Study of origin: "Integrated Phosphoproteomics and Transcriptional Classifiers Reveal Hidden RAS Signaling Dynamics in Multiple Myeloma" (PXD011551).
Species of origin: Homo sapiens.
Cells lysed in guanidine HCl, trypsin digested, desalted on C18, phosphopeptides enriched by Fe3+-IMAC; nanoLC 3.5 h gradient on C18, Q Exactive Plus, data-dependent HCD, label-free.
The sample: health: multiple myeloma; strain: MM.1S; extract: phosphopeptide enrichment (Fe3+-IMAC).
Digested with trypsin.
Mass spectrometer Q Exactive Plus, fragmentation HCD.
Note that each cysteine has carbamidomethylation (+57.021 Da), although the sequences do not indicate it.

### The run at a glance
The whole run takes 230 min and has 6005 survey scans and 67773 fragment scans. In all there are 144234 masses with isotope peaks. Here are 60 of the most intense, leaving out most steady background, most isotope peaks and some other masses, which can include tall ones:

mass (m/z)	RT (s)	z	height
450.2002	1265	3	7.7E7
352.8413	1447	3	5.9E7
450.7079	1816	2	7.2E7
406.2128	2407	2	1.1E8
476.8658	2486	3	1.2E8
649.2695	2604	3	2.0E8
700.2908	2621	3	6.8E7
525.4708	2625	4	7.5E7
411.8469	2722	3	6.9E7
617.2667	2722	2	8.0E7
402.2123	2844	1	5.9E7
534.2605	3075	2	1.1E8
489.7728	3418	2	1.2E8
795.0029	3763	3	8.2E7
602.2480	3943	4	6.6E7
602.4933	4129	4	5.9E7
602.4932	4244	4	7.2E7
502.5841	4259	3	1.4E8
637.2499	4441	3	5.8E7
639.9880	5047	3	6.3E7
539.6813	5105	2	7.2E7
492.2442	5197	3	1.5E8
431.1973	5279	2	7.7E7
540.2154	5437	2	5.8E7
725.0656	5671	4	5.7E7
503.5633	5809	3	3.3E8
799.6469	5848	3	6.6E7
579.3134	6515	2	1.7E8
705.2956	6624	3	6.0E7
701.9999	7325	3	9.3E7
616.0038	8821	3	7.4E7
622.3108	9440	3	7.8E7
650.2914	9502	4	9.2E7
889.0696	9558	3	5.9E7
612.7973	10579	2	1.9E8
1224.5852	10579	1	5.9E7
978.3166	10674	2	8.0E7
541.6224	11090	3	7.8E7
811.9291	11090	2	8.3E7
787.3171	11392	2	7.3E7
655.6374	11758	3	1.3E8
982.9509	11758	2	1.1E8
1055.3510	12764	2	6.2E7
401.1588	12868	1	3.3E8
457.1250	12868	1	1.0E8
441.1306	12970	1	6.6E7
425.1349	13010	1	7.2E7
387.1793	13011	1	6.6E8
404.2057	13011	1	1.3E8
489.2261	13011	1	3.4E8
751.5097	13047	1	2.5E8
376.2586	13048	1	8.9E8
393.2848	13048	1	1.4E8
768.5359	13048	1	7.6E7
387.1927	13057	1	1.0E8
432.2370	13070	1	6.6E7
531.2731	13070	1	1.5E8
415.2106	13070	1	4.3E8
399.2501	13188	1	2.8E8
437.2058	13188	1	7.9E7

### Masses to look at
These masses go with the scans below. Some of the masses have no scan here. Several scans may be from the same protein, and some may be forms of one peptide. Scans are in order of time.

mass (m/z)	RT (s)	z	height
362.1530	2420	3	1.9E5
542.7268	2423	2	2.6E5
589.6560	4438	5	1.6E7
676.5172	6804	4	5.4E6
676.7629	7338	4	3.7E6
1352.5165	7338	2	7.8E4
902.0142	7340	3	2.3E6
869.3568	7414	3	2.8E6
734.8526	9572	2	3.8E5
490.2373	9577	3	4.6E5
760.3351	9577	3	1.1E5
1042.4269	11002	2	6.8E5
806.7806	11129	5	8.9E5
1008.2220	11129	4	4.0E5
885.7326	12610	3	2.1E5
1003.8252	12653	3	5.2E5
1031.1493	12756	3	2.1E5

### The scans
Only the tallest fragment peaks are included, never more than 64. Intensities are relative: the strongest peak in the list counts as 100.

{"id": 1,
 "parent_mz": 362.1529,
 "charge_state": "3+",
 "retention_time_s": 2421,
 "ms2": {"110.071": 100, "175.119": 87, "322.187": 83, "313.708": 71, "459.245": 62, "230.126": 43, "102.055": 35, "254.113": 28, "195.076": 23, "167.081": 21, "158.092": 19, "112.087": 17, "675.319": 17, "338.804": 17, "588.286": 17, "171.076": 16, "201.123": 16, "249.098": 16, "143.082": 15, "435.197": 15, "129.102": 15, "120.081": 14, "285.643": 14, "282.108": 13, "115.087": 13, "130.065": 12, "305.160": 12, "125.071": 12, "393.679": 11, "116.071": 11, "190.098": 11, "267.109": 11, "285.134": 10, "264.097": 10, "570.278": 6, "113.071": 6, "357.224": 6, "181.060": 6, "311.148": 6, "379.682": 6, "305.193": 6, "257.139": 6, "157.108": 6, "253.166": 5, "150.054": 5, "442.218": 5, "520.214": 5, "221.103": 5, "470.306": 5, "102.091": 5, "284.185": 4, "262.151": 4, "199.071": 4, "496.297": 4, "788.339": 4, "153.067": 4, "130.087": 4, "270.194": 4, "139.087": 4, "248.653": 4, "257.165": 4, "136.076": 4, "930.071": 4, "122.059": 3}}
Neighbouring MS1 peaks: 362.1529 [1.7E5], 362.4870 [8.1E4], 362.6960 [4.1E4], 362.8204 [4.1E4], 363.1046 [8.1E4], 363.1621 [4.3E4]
Likeliest peptide: VET[+79.9663]SEHFR
Confidence: confident, 98%
From: Lamina-associated polypeptide 2, isoforms beta/gamma (TMPO, P42167)
Fragment assignments:
| m/z | ion |
|---|---|
| 102.055 | Imm-E |
| 110.071 | Imm-H |
| 112.087 | Imm-R-NH3 |
| 120.081 | Imm-F |
| 157.108 | y1-H2O |
| 158.092 | y1-NH3 |
| 175.119 | y1 |
| 201.123 | a2 |
| 230.126 | y3(2+) |
| 249.098 | int EH-H2O |
| 257.139 | int HF-CO |
| 267.109 | int EH |
| 285.134 | int HF |
| 285.643 | y4-H2O(2+) |
| 305.160 | y2-NH3 |
| 322.187 | y2 |
| 379.682 | y6-H3PO4(2+) |
| 442.218 | y3-NH3 |
| 459.245 | y3 |
| 570.278 | y4-H2O |
| 588.286 | y4 |
| 675.319 | y5 |

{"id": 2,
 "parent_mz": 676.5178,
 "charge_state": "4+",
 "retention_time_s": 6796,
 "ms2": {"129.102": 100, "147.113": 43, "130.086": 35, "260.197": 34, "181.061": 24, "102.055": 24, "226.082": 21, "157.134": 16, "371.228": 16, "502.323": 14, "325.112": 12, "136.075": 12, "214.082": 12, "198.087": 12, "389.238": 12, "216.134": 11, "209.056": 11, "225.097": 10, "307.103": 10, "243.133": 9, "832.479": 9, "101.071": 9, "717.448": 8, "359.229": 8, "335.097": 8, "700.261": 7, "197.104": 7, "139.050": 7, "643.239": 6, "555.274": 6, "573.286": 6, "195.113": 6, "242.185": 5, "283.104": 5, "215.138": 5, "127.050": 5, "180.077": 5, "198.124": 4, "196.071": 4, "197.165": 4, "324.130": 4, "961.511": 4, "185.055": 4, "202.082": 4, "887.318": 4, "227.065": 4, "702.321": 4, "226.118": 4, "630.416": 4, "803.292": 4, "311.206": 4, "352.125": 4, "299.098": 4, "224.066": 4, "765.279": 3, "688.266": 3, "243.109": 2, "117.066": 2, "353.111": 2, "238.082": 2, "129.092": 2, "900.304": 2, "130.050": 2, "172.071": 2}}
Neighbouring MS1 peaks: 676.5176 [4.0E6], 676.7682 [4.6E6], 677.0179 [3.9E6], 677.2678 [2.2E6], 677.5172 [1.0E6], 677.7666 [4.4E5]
Likeliest peptide: QNGS[+79.9663]NDSDRYS[+79.9663]DNEEDSKIELK
Confidence: unlikely, 25%
Other contenders: QNGS[+79.9663]NDS[+79.9663]DRYSDNEEDSKIELK [unlikely, 20%]; QNGSNDS[+79.9663]DRYS[+79.9663]DNEEDSKIELK [unlikely, 20%]; QNGS[+79.9663]NDSDRY[+79.9663]SDNEEDSKIELK [unlikely, 10%]; another sequence or form [unlikely, 25%]
The doubt is over which residue is modified.
From: Lamina-associated polypeptide 2, isoforms beta/gamma (TMPO, P42167), if the peptide is right
Fragment assignments for the first candidate:
| m/z | ion |
|---|---|
| 101.071 | a1 |
| 102.055 | Imm-E |
| 129.102 | y1-H2O |
| 130.086 | y1-NH3 |
| 136.075 | Imm-Y |
| 147.113 | y1 |
| 225.097 | b2-H2O |
| 226.082 | b2-NH3 |
| 242.185 | y2-H2O |
| 243.109 | b2 |
| 260.197 | y2 |
| 283.104 | b3-NH3 |
| 359.229 | y6(2+) |
| 371.228 | y3-H2O |
| 389.238 | y3 |
| 502.323 | y4 |
| 630.416 | y5 |
| 717.448 | y6 |
| 832.479 | y7 |
| 961.511 | y8 |

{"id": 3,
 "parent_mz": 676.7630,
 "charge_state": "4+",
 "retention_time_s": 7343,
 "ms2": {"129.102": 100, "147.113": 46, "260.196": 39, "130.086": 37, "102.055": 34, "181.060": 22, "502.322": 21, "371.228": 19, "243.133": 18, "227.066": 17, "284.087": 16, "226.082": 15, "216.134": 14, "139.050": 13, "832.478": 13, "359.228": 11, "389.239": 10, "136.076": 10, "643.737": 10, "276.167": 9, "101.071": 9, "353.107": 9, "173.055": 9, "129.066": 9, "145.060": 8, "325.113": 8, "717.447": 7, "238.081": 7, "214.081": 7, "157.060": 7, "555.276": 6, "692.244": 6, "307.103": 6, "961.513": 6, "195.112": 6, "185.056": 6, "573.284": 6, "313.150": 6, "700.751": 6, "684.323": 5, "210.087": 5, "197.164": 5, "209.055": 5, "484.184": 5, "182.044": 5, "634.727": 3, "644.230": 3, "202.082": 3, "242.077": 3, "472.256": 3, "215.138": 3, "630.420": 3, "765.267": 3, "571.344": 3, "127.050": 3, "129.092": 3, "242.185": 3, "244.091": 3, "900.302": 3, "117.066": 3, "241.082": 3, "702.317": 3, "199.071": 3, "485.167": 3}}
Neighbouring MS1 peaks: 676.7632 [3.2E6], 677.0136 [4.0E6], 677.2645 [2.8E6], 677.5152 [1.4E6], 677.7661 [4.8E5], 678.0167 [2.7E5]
Likeliest peptide: QN[+0.9840]GS[+79.9663]NDSDRY[+79.9663]SDNEEDSKIELK
Confidence: probable, 90%
From: Lamina-associated polypeptide 2, isoforms beta/gamma (TMPO, P42167)
Fragment assignments:
| m/z | ion |
|---|---|
| 101.071 | a1 |
| 102.055 | Imm-E |
| 129.102 | y1-H2O |
| 130.086 | y1-NH3 |
| 136.076 | Imm-Y |
| 145.060 | int N[+0.9840]G-CO |
| 147.113 | y1 |
| 173.055 | int N[+0.9840]G |
| 215.138 | int IE-CO |
| 216.134 | int SK |
| 226.082 | b2-H2O |
| 227.066 | b2-NH3 |
| 242.185 | y2-H2O |
| 243.133 | int IE |
| 244.091 | b2 |
| 260.196 | y2 |
| 284.087 | b3-NH3 |
| 359.228 | y6(2+) |
| 371.228 | y3-H2O |
| 389.239 | y3 |
| 472.256 | y8-H2O(2+) |
| 484.184 | b5-H3PO4 |
| 502.322 | y4 |
| 630.420 | y5 |
| 717.447 | y6 |
| 832.478 | y7 |
| 961.513 | y8 |

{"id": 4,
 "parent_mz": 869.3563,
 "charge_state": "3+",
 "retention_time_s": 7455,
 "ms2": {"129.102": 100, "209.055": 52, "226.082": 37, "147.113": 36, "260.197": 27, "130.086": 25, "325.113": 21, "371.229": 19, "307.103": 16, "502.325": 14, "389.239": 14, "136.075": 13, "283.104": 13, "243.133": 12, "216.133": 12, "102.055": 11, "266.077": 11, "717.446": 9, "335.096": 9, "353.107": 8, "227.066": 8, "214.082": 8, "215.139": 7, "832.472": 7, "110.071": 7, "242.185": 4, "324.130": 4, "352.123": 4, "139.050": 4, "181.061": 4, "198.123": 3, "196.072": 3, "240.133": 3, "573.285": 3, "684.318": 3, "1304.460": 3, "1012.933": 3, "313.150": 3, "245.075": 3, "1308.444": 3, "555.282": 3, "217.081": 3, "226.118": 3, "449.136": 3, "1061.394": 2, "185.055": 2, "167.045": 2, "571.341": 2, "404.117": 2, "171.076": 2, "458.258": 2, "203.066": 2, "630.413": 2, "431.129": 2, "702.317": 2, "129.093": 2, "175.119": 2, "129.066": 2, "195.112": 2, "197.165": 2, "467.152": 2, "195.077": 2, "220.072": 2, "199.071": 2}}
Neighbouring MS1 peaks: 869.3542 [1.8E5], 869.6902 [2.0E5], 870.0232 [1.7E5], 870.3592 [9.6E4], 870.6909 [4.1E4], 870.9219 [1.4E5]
Compared with scan 3, the neutral mass is about 97.98 Da lighter. The peaks in common include scan 3's y1, y2, y3, y4, y5, y6 and y7.
Likeliest peptide: [-17.0265]-QNGSNDSDRYS[+79.9663]DNEEDSKIELK
Confidence: possible, 50%
Other contenders: [-17.0265]-QNGSNDS[+79.9663]DRYSDNEEDSKIELK [unlikely, 30%]; another sequence or form [unlikely, 20%]
The doubt is over which residue is modified.
From: Lamina-associated polypeptide 2, isoforms beta/gamma (TMPO, P42167)
Fragment assignments for the first candidate:
| m/z | ion |
|---|---|
| 102.055 | Imm-E |
| 129.102 | y1-H2O |
| 130.086 | y1-NH3 |
| 136.075 | Imm-Y |
| 147.113 | y1 |
| 185.055 | int DS-H2O |
| 198.123 | int SK-H2O |
| 203.066 | int DS |
| 209.055 | b2-NH3 |
| 215.139 | int IE-CO |
| 216.133 | int SK |
| 217.081 | int ED-CO |
| 226.082 | b2 |
| 227.066 | int ED-H2O |
| 242.185 | y2-H2O |
| 243.133 | int IE |
| 245.075 | int ED |
| 260.197 | y2 |
| 266.077 | b3-NH3 |
| 283.104 | b3 |
| 352.123 | b4-H2O |
| 353.107 | b4-NH3 |
| 371.229 | y3-H2O |
| 389.239 | y3 |
| 458.258 | int SKIE |
| 467.152 | b5-NH3 |
| 502.325 | y4 |
| 630.413 | y5 |
| 717.446 | y6 |
| 832.472 | y7 |
| 1304.460 | b12-H3PO4 |

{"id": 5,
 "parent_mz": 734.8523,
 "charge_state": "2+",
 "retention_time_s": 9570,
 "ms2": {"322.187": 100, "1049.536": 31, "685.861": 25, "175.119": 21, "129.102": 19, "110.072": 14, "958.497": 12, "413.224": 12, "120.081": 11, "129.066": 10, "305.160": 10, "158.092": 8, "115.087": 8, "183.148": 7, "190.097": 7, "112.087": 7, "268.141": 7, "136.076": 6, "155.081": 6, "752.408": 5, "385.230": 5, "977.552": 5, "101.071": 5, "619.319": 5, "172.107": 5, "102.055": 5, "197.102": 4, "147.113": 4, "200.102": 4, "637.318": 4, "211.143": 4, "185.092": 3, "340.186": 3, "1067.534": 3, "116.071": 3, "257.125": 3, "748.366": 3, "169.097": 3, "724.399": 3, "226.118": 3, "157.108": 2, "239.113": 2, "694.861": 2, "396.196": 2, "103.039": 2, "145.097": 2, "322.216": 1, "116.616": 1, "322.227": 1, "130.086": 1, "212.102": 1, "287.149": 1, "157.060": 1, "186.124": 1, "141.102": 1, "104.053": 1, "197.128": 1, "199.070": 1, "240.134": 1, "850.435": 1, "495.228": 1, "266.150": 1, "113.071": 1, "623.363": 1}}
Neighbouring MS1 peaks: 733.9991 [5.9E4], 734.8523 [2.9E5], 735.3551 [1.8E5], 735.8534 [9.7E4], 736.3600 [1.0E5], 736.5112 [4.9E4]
Likeliest peptide: GAAGRPLELS[+79.9663]DFR
Confidence: confident, 99%
From: Lamina-associated polypeptide 2, isoforms beta/gamma (TMPO, P42167)
Fragment assignments:
| m/z | ion |
|---|---|
| 101.071 | a2 |
| 102.055 | Imm-E |
| 112.087 | Imm-R-NH3 |
| 120.081 | Imm-F |
| 129.066 | b2 |
| 157.108 | y1-H2O |
| 158.092 | y1-NH3 |
| 172.107 | a3 |
| 175.119 | y1 |
| 183.148 | int PL-CO |
| 200.102 | b3 |
| 211.143 | int PL |
| 239.113 | b4-H2O |
| 257.125 | b4 |
| 305.160 | y2-NH3 |
| 322.187 | y2 |
| 340.186 | int PLE |
| 385.230 | a5 |
| 396.196 | b5-NH3 |
| 413.224 | b5 |
| 619.319 | y5-H3PO4 |
| 623.363 | b7 |
| 685.861 | p-H3PO4(2+) |
| 748.366 | y6-H3PO4 |
| 752.408 | b8 |
| 958.497 | y8-H3PO4 |
| 1049.536 | b11-H3PO4 |

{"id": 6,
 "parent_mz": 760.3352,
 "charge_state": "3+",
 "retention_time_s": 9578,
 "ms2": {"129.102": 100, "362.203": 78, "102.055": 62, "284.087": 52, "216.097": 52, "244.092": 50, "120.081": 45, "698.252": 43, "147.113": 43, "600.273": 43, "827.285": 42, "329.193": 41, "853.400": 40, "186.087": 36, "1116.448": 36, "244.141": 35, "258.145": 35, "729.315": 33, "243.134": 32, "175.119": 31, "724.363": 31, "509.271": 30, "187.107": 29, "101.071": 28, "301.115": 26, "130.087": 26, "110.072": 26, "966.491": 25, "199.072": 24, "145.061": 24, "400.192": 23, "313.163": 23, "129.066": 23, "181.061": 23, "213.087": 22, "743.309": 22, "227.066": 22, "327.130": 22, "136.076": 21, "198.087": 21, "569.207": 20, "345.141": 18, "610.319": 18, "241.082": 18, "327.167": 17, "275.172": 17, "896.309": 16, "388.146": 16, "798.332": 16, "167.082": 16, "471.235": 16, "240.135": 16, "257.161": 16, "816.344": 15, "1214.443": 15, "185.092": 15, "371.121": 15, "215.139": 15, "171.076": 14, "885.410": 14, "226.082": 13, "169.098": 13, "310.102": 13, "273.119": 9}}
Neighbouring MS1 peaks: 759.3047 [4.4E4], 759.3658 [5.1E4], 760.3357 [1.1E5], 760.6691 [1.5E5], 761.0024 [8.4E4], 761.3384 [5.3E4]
Likeliest peptide: RSS[+79.9663]SAEESGQDVLENTFSQK
Confidence: likely, 65%
Other contenders: RSSS[+79.9663]AEESGQDVLENTFSQK [unlikely, 20%]; RS[+79.9663]SSAEESGQDVLENTFSQK [unlikely, 15%]
The doubt is over which residue is modified.
From: Golgin subfamily B member 1 (GOLGB1, Q14789)
Fragment assignments for the first candidate:
| m/z | ion |
|---|---|
| 101.071 | Imm-Q |
| 102.055 | Imm-E |
| 120.081 | Imm-F |
| 129.102 | y1-H2O |
| 130.087 | y1-NH3 |
| 145.061 | int SG |
| 147.113 | y1 |
| 186.087 | int GQ |
| 198.087 | int NT-H2O |
| 215.139 | int LE-CO |
| 216.097 | int NT |
| 243.134 | int LE |
| 244.092 | int QD |
| 244.141 | b2 |
| 257.161 | y2-H2O |
| 258.145 | y2-NH3 |
| 273.119 | int SGQ |
| 275.172 | y2 |
| 301.115 | int GQD |
| 313.163 | b3-H3PO4 |
| 327.130 | int ENT-H2O |
| 345.141 | int ENT |
| 362.203 | y3 |
| 388.146 | int SGQD |
| 400.192 | b4-H3PO4 |
| 471.235 | b5-H3PO4 |
| 509.271 | y4 |
| 569.207 | b5 |
| 600.273 | b6-H3PO4 |
| 610.319 | y5 |
| 698.252 | b6 |
| 724.363 | y6 |
| 729.315 | b7-H3PO4 |
| 816.344 | b8-H3PO4 |
| 827.285 | b7 |
| 853.400 | y7 |
| 896.309 | b8-H2O |
| 966.491 | y8 |
| 1116.448 | b11-H3PO4 |
| 1214.443 | b11 |

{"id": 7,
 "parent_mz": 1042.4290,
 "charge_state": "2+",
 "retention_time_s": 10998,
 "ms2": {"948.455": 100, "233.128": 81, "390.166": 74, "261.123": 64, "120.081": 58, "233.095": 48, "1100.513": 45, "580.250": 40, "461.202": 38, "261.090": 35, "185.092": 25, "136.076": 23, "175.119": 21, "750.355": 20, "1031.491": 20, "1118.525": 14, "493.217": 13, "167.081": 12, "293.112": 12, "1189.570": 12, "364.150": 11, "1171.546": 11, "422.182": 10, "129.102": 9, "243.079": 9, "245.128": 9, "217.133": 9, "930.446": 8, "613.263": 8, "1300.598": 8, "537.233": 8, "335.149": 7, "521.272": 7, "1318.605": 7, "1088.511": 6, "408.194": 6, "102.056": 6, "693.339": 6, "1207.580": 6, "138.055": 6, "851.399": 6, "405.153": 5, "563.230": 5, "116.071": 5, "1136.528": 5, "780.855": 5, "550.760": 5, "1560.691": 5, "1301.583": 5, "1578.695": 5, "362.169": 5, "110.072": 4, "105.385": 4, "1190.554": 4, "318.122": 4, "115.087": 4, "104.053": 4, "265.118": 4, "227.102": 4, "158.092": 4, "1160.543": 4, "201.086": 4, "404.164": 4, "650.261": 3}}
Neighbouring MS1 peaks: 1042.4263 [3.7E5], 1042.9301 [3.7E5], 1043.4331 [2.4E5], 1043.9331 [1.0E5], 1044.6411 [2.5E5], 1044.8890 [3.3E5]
Likeliest peptide: EMFPYEAST[+79.9663]PTGISASCR
Confidence: likely, 75%
Other contenders: EMFPYEAS[+79.9663]TPTGISASCR [unlikely, 15%]; EMFPY[+79.9663]EASTPTGISASCR [unlikely, 10%]
The doubt is over which residue is modified.
From: Lamina-associated polypeptide 2, isoforms beta/gamma (TMPO, P42167)
Fragment assignments for the first candidate:
| m/z | ion |
|---|---|
| 102.056 | a1 |
| 104.053 | Imm-M |
| 120.081 | Imm-F |
| 136.076 | Imm-Y |
| 158.092 | y1-NH3 |
| 175.119 | y1 |
| 201.086 | int EA |
| 217.133 | int FP-CO |
| 233.095 | a2 |
| 233.128 | int PY-CO |
| 243.079 | b2-H2O |
| 245.128 | int FP |
| 261.090 | b2 |
| 261.123 | int PY |
| 265.118 | int YE-CO |
| 293.112 | int YE |
| 318.122 | y2-NH3 |
| 335.149 | y2 |
| 364.150 | int YEA |
| 390.166 | int PYE |
| 405.153 | y3-NH3 |
| 408.194 | int FPY |
| 422.182 | y3 |
| 461.202 | int PYEA |
| 493.217 | y4 |
| 537.233 | int FPYE |
| 580.250 | y5 |
| 650.261 | b5-H2O |
| 693.339 | y6 |
| 750.355 | y7 |
| 851.399 | y8 |
| 930.446 | y9-H2O |
| 948.455 | y9 |
| 1031.491 | y10-H3PO4 |
| 1118.525 | y11-H3PO4 |
| 1189.570 | y12-H3PO4 |
| 1318.605 | y13-H3PO4 |

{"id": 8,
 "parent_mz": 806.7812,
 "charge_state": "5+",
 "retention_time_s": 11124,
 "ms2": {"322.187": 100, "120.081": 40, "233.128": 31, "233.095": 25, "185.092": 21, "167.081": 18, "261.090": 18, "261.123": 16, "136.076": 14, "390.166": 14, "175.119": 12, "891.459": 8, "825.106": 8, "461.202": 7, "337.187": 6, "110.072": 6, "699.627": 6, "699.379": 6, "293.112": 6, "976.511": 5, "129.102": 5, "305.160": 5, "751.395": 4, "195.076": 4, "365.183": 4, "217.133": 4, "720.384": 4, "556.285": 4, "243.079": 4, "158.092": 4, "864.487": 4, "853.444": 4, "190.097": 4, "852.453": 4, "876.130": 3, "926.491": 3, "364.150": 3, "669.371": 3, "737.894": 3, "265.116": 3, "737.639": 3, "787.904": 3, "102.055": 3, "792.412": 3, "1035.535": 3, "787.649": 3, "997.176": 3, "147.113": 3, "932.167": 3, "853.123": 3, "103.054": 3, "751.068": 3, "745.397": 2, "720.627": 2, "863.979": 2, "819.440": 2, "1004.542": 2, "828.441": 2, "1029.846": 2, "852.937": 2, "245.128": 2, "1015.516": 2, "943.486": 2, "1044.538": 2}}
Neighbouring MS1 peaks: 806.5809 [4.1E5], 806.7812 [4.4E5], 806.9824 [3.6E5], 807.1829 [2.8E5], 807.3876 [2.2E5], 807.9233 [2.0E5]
Likeliest peptide: EMFPYEAST[+79.9663]PTGIS[+79.9663]ASCRRPIKGAAGRPLELSDFR at M+2
Confidence: unlikely, 10%
Other contenders: EMFPYEAS[+79.9663]T[+79.9663]PTGISASCRRPIKGAAGRPLELSDFR at M+2 [unlikely, 10%]; EMFPYEAST[+79.9663]PTGISAS[+79.9663]CRRPIKGAAGRPLELSDFR at M+2 [unlikely, 5%]; EMFPY[+79.9663]EAST[+79.9663]PTGISASCRRPIKGAAGRPLELSDFR at M+2 [unlikely, 5%]; another sequence or form [likely, 70%]
The doubt is over which residue is modified.
From: Lamina-associated polypeptide 2, isoforms beta/gamma (TMPO, P42167), if the peptide is right
Fragment assignments for the first candidate:
| m/z | ion |
|---|---|
| 102.055 | a1 |
| 120.081 | Imm-F |
| 136.076 | Imm-Y |
| 158.092 | y1-NH3 |
| 175.119 | y1 |
| 217.133 | int FP-CO |
| 233.095 | a2 |
| 233.128 | int PY-CO |
| 243.079 | b2-H2O |
| 245.128 | int FP |
| 261.090 | b2 |
| 261.123 | int PY |
| 265.116 | int YE-CO |
| 293.112 | int YE |
| 305.160 | y2-NH3 |
| 322.187 | y2 |
| 364.150 | int YEA |
| 390.166 | int PYE |
| 461.202 | int PYEA |
| 863.979 | y16(2+) |
| 864.487 | y16(2+) isotope |
| 976.511 | y8 |

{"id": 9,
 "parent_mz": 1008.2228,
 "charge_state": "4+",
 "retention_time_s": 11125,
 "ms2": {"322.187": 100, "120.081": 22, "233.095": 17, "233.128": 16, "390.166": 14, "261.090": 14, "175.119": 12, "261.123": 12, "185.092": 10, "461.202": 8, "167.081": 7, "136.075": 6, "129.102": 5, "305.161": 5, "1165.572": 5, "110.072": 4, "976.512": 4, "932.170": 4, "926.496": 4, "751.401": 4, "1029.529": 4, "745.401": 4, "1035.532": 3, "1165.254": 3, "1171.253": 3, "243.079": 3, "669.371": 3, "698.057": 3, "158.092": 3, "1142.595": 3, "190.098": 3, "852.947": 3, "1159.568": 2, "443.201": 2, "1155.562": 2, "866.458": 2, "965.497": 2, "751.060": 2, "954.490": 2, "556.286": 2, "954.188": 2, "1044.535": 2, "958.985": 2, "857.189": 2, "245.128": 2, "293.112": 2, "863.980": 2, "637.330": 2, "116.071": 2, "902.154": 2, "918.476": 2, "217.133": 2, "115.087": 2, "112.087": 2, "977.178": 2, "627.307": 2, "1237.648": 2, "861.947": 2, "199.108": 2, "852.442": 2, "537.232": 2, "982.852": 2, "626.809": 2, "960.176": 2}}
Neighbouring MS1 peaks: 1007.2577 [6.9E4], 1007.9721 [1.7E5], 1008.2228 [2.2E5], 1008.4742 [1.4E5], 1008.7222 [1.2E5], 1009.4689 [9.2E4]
Likeliest peptide: EMFPYEAST[+79.9663]PTGISAS[+79.9663]CRRPIKGAAGRPLELSDFR at M+2
Confidence: unlikely, 10%
Other contenders: EMFPYEAST[+79.9663]PTGIS[+79.9663]ASCRRPIKGAAGRPLELSDFR at M+2 [unlikely, 10%]; EMFPYEAS[+79.9663]T[+79.9663]PTGISASCRRPIKGAAGRPLELSDFR at M+2 [unlikely, 5%]; another sequence or form [likely, 75%]
The doubt is over which residue is modified.
From: Lamina-associated polypeptide 2, isoforms beta/gamma (TMPO, P42167), if the peptide is right
Fragment assignments for the first candidate:
| m/z | ion |
|---|---|
| 112.087 | Imm-R-NH3 |
| 120.081 | Imm-F |
| 136.075 | Imm-Y |
| 158.092 | y1-NH3 |
| 175.119 | y1 |
| 199.108 | int PT |
| 217.133 | int FP-CO |
| 233.095 | a2 |
| 233.128 | int PY-CO |
| 243.079 | b2-H2O |
| 245.128 | int FP |
| 261.090 | b2 |
| 261.123 | int PY |
| 293.112 | int YE |
| 305.161 | y2-NH3 |
| 322.187 | y2 |
| 390.166 | int PYE |
| 461.202 | int PYEA |
| 537.232 | int FPYE |
| 637.330 | y5 |
| 863.980 | y16(2+) |
| 976.512 | y8 |

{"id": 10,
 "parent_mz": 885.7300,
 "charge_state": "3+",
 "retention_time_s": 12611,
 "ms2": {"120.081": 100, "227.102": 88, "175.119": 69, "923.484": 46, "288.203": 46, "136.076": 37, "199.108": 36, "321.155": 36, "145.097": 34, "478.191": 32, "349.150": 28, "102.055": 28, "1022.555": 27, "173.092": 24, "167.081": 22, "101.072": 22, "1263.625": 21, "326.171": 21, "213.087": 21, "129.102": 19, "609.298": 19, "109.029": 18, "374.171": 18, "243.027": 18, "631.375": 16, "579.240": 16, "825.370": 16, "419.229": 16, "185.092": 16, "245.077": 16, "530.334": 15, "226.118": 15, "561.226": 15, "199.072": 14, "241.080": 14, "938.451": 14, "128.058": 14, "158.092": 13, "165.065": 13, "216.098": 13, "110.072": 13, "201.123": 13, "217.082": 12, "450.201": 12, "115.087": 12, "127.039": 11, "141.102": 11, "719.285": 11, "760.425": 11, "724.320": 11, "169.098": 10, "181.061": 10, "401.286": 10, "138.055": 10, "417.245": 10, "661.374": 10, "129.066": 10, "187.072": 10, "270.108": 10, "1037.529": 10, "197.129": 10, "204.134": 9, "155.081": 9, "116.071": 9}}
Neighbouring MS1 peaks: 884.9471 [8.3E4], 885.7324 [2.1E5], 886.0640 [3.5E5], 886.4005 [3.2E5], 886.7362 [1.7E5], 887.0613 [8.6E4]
Likeliest peptide: [-17.0265]-QASPETSAS[+79.9663]PDGSQNLVYETELLR
Confidence: possible, 55%
Other contenders: [-17.0265]-QASPETSASPDGS[+79.9663]QNLVYETELLR [unlikely, 10%]; [-17.0265]-QAS[+79.9663]PETSASPDGSQNLVYETELLR [unlikely, 10%]; [-17.0265]-QASPETS[+79.9663]ASPDGSQNLVYETELLR [unlikely, 5%]; another sequence or form [unlikely, 20%]
The doubt is over which residue is modified.
From: Golgin subfamily B member 1 (GOLGB1, Q14789)
Fragment assignments for the first candidate:
| m/z | ion |
|---|---|
| 101.072 | Imm-Q |
| 102.055 | Imm-E |
| 136.076 | Imm-Y |
| 155.081 | a2 |
| 158.092 | y1-NH3 |
| 165.065 | b2-H2O |
| 175.119 | y1 |
| 270.108 | b3 |
| 288.203 | y2 |
| 349.150 | b4-H2O |
| 401.286 | y3 |
| 478.191 | b5-H2O |
| 530.334 | y4 |
| 579.240 | b6-H2O |
| 631.375 | y5 |
| 760.425 | y6 |
| 923.484 | y7 |
| 1022.555 | y8 |

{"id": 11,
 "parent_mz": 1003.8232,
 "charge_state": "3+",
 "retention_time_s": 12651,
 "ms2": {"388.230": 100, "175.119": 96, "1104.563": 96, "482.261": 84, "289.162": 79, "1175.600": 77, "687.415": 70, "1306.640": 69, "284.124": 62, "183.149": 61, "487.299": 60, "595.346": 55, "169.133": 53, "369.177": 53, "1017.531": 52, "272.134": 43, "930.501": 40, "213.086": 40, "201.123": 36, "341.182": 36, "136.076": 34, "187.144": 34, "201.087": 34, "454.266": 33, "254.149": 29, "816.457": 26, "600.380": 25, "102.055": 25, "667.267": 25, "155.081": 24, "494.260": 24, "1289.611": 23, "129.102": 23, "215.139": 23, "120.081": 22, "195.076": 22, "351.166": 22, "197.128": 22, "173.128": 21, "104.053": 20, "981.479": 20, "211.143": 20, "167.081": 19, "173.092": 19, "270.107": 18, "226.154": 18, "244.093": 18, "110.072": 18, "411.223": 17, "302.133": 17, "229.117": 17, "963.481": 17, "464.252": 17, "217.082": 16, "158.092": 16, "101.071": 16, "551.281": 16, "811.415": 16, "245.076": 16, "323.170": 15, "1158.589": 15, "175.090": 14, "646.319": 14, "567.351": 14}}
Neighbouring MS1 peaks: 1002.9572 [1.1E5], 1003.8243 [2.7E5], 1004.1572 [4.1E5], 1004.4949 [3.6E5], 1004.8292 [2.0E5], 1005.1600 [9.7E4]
Likeliest peptide: IDGPVISEST[+79.9663]PIAETIMASSNESLVVNR
Confidence: possible, 45%
Other contenders: IDGPVISES[+79.9663]TPIAETIMASSNESLVVNR [unlikely, 30%]; IDGPVISESTPIAET[+79.9663]IMASSNESLVVNR [unlikely, 20%]
The doubt is over which residue is modified.
From: Lamina-associated polypeptide 2, isoforms beta/gamma (TMPO, P42167)
Fragment assignments for the first candidate:
| m/z | ion |
|---|---|
| 102.055 | Imm-E |
| 104.053 | Imm-M |
| 155.081 | int GP |
| 158.092 | y1-NH3 |
| 169.133 | int PV-CO |
| 173.092 | int AE-CO |
| 175.119 | y1 |
| 183.149 | int PI-CO |
| 187.144 | int TI-CO |
| 197.128 | int PV |
| 201.087 | int AE |
| 201.123 | a2 |
| 211.143 | int PI |
| 215.139 | int TI |
| 217.082 | int SE |
| 229.117 | b2 |
| 244.093 | int NE |
| 254.149 | int GPV |
| 270.107 | int DGP |
| 272.134 | y2-NH3 |
| 284.124 | int AET-H2O |
| 289.162 | y2 |
| 302.133 | int AET |
| 369.177 | int DGPV |
| 388.230 | y3 |
| 411.223 | int PIAE |
| 454.266 | a5 |
| 464.252 | b5-H2O |
| 482.261 | b5 |
| 487.299 | y4 |
| 567.351 | a6 |
| 595.346 | b6 |
| 600.380 | y5 |
| 687.415 | y6 |
| 811.415 | b8 |
| 816.457 | y7 |
| 930.501 | y8 |
| 1017.531 | y9 |
| 1104.563 | y10 |
| 1175.600 | y11 |
| 1289.611 | b12 |
| 1306.640 | y12 |

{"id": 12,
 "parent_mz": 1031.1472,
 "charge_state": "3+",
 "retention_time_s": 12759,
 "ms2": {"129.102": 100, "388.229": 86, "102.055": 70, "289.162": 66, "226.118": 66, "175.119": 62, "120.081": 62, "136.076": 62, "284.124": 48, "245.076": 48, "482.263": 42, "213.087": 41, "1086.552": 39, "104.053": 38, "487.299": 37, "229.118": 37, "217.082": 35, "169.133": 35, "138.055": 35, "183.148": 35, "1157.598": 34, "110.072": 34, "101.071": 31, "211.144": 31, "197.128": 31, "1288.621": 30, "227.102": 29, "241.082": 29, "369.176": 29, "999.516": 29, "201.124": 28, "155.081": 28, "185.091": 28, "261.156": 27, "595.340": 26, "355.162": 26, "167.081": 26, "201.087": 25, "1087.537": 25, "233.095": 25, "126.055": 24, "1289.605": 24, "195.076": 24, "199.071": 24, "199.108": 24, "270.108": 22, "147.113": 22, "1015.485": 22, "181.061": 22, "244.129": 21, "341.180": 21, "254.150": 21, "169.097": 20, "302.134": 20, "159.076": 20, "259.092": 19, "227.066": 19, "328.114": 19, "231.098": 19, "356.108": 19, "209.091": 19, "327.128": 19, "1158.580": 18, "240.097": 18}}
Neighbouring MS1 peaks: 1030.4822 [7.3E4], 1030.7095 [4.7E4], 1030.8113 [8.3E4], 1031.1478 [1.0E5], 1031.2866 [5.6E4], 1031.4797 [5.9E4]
Likeliest peptide: IDGPVISEST[+79.9663]PIAETIMASSNES[+79.9663]LVVNR at M+2
Confidence: unlikely, 15%
Other contenders: IDGPVISEST[+79.9663]PIAETIMASS[+79.9663]NESLVVNR at M+2 [unlikely, 15%]; IDGPVISESTPIAET[+79.9663]IMASSNES[+79.9663]LVVNR at M+2 [unlikely, 10%]; IDGPVISESTPIAET[+79.9663]IMASS[+79.9663]NESLVVNR at M+2 [unlikely, 10%]; another sequence or form [possible, 50%]
The doubt is over which residue is modified.
From: Lamina-associated polypeptide 2, isoforms beta/gamma (TMPO, P42167), if the peptide is right
Fragment assignments for the first candidate:
| m/z | ion |
|---|---|
| 102.055 | Imm-E |
| 104.053 | Imm-M |
| 175.119 | y1 |
| 201.124 | a2 |
| 229.118 | b2 |
| 254.150 | int GPV |
| 270.108 | int DGP |
| 284.124 | int AET-H2O |
| 289.162 | y2 |
| 302.134 | int AET |
| 369.176 | int DGPV |
| 388.229 | y3 |
| 482.263 | b5 |
| 487.299 | y4 |
| 595.340 | b6 |
| 999.516 | y9-H3PO4 |
| 1086.552 | y10-H3PO4 |
| 1157.598 | y11-H3PO4 |
| 1288.621 | y12-H3PO4 |
| 1289.605 | b12 |

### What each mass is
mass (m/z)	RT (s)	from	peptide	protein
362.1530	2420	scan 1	VET[+79.9663]SEHFR	TMPO
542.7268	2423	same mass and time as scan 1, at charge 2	VET[+79.9663]SEHFR	TMPO
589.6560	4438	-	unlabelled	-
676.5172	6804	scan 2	QNGS[+79.9663]NDSDRYS[+79.9663]DNEEDSKIELK (only a guess)	TMPO, if the peptide is right
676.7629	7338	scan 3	QN[+0.9840]GS[+79.9663]NDSDRY[+79.9663]SDNEEDSKIELK	TMPO
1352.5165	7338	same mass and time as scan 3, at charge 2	QN[+0.9840]GS[+79.9663]NDSDRY[+79.9663]SDNEEDSKIELK	TMPO
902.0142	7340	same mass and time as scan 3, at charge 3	QN[+0.9840]GS[+79.9663]NDSDRY[+79.9663]SDNEEDSKIELK	TMPO
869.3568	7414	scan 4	[-17.0265]-QNGSNDSDRYS[+79.9663]DNEEDSKIELK (site uncertain)	TMPO
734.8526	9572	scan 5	GAAGRPLELS[+79.9663]DFR	TMPO
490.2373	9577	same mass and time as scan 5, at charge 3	GAAGRPLELS[+79.9663]DFR	TMPO
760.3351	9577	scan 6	RSS[+79.9663]SAEESGQDVLENTFSQK (site uncertain)	GOLGB1
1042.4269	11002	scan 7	EMFPYEAST[+79.9663]PTGISASCR (site uncertain)	TMPO
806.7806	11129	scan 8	EMFPYEAST[+79.9663]PTGIS[+79.9663]ASCRRPIKGAAGRPLELSDFR at M+2 (only a guess)	TMPO, if the peptide is right
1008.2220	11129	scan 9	EMFPYEAST[+79.9663]PTGISAS[+79.9663]CRRPIKGAAGRPLELSDFR at M+2 (only a guess)	TMPO, if the peptide is right
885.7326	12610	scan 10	[-17.0265]-QASPETSAS[+79.9663]PDGSQNLVYETELLR (site uncertain)	GOLGB1
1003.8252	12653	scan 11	IDGPVISEST[+79.9663]PIAETIMASSNESLVVNR (site uncertain)	TMPO
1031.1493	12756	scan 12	IDGPVISEST[+79.9663]PIAETIMASSNES[+79.9663]LVVNR at M+2 (only a guess)	TMPO, if the peptide is right

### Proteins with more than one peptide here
- Scans 1, 3, 4, 5, 7 and 11: 5 peptides of Lamina-associated polypeptide 2, isoforms beta/gamma (TMPO, P42167). These scans cover residues 174-195, 262-297, 347-364 and 369-381 of its 454 residues. Scans 2, 8, 9 and 12 may belong here too.
- Scans 6 and 10: 2 peptides of Golgin subfamily B member 1 (GOLGB1, Q14789). These scans cover residues 536-555 and 3008-3031 of its 3259 residues.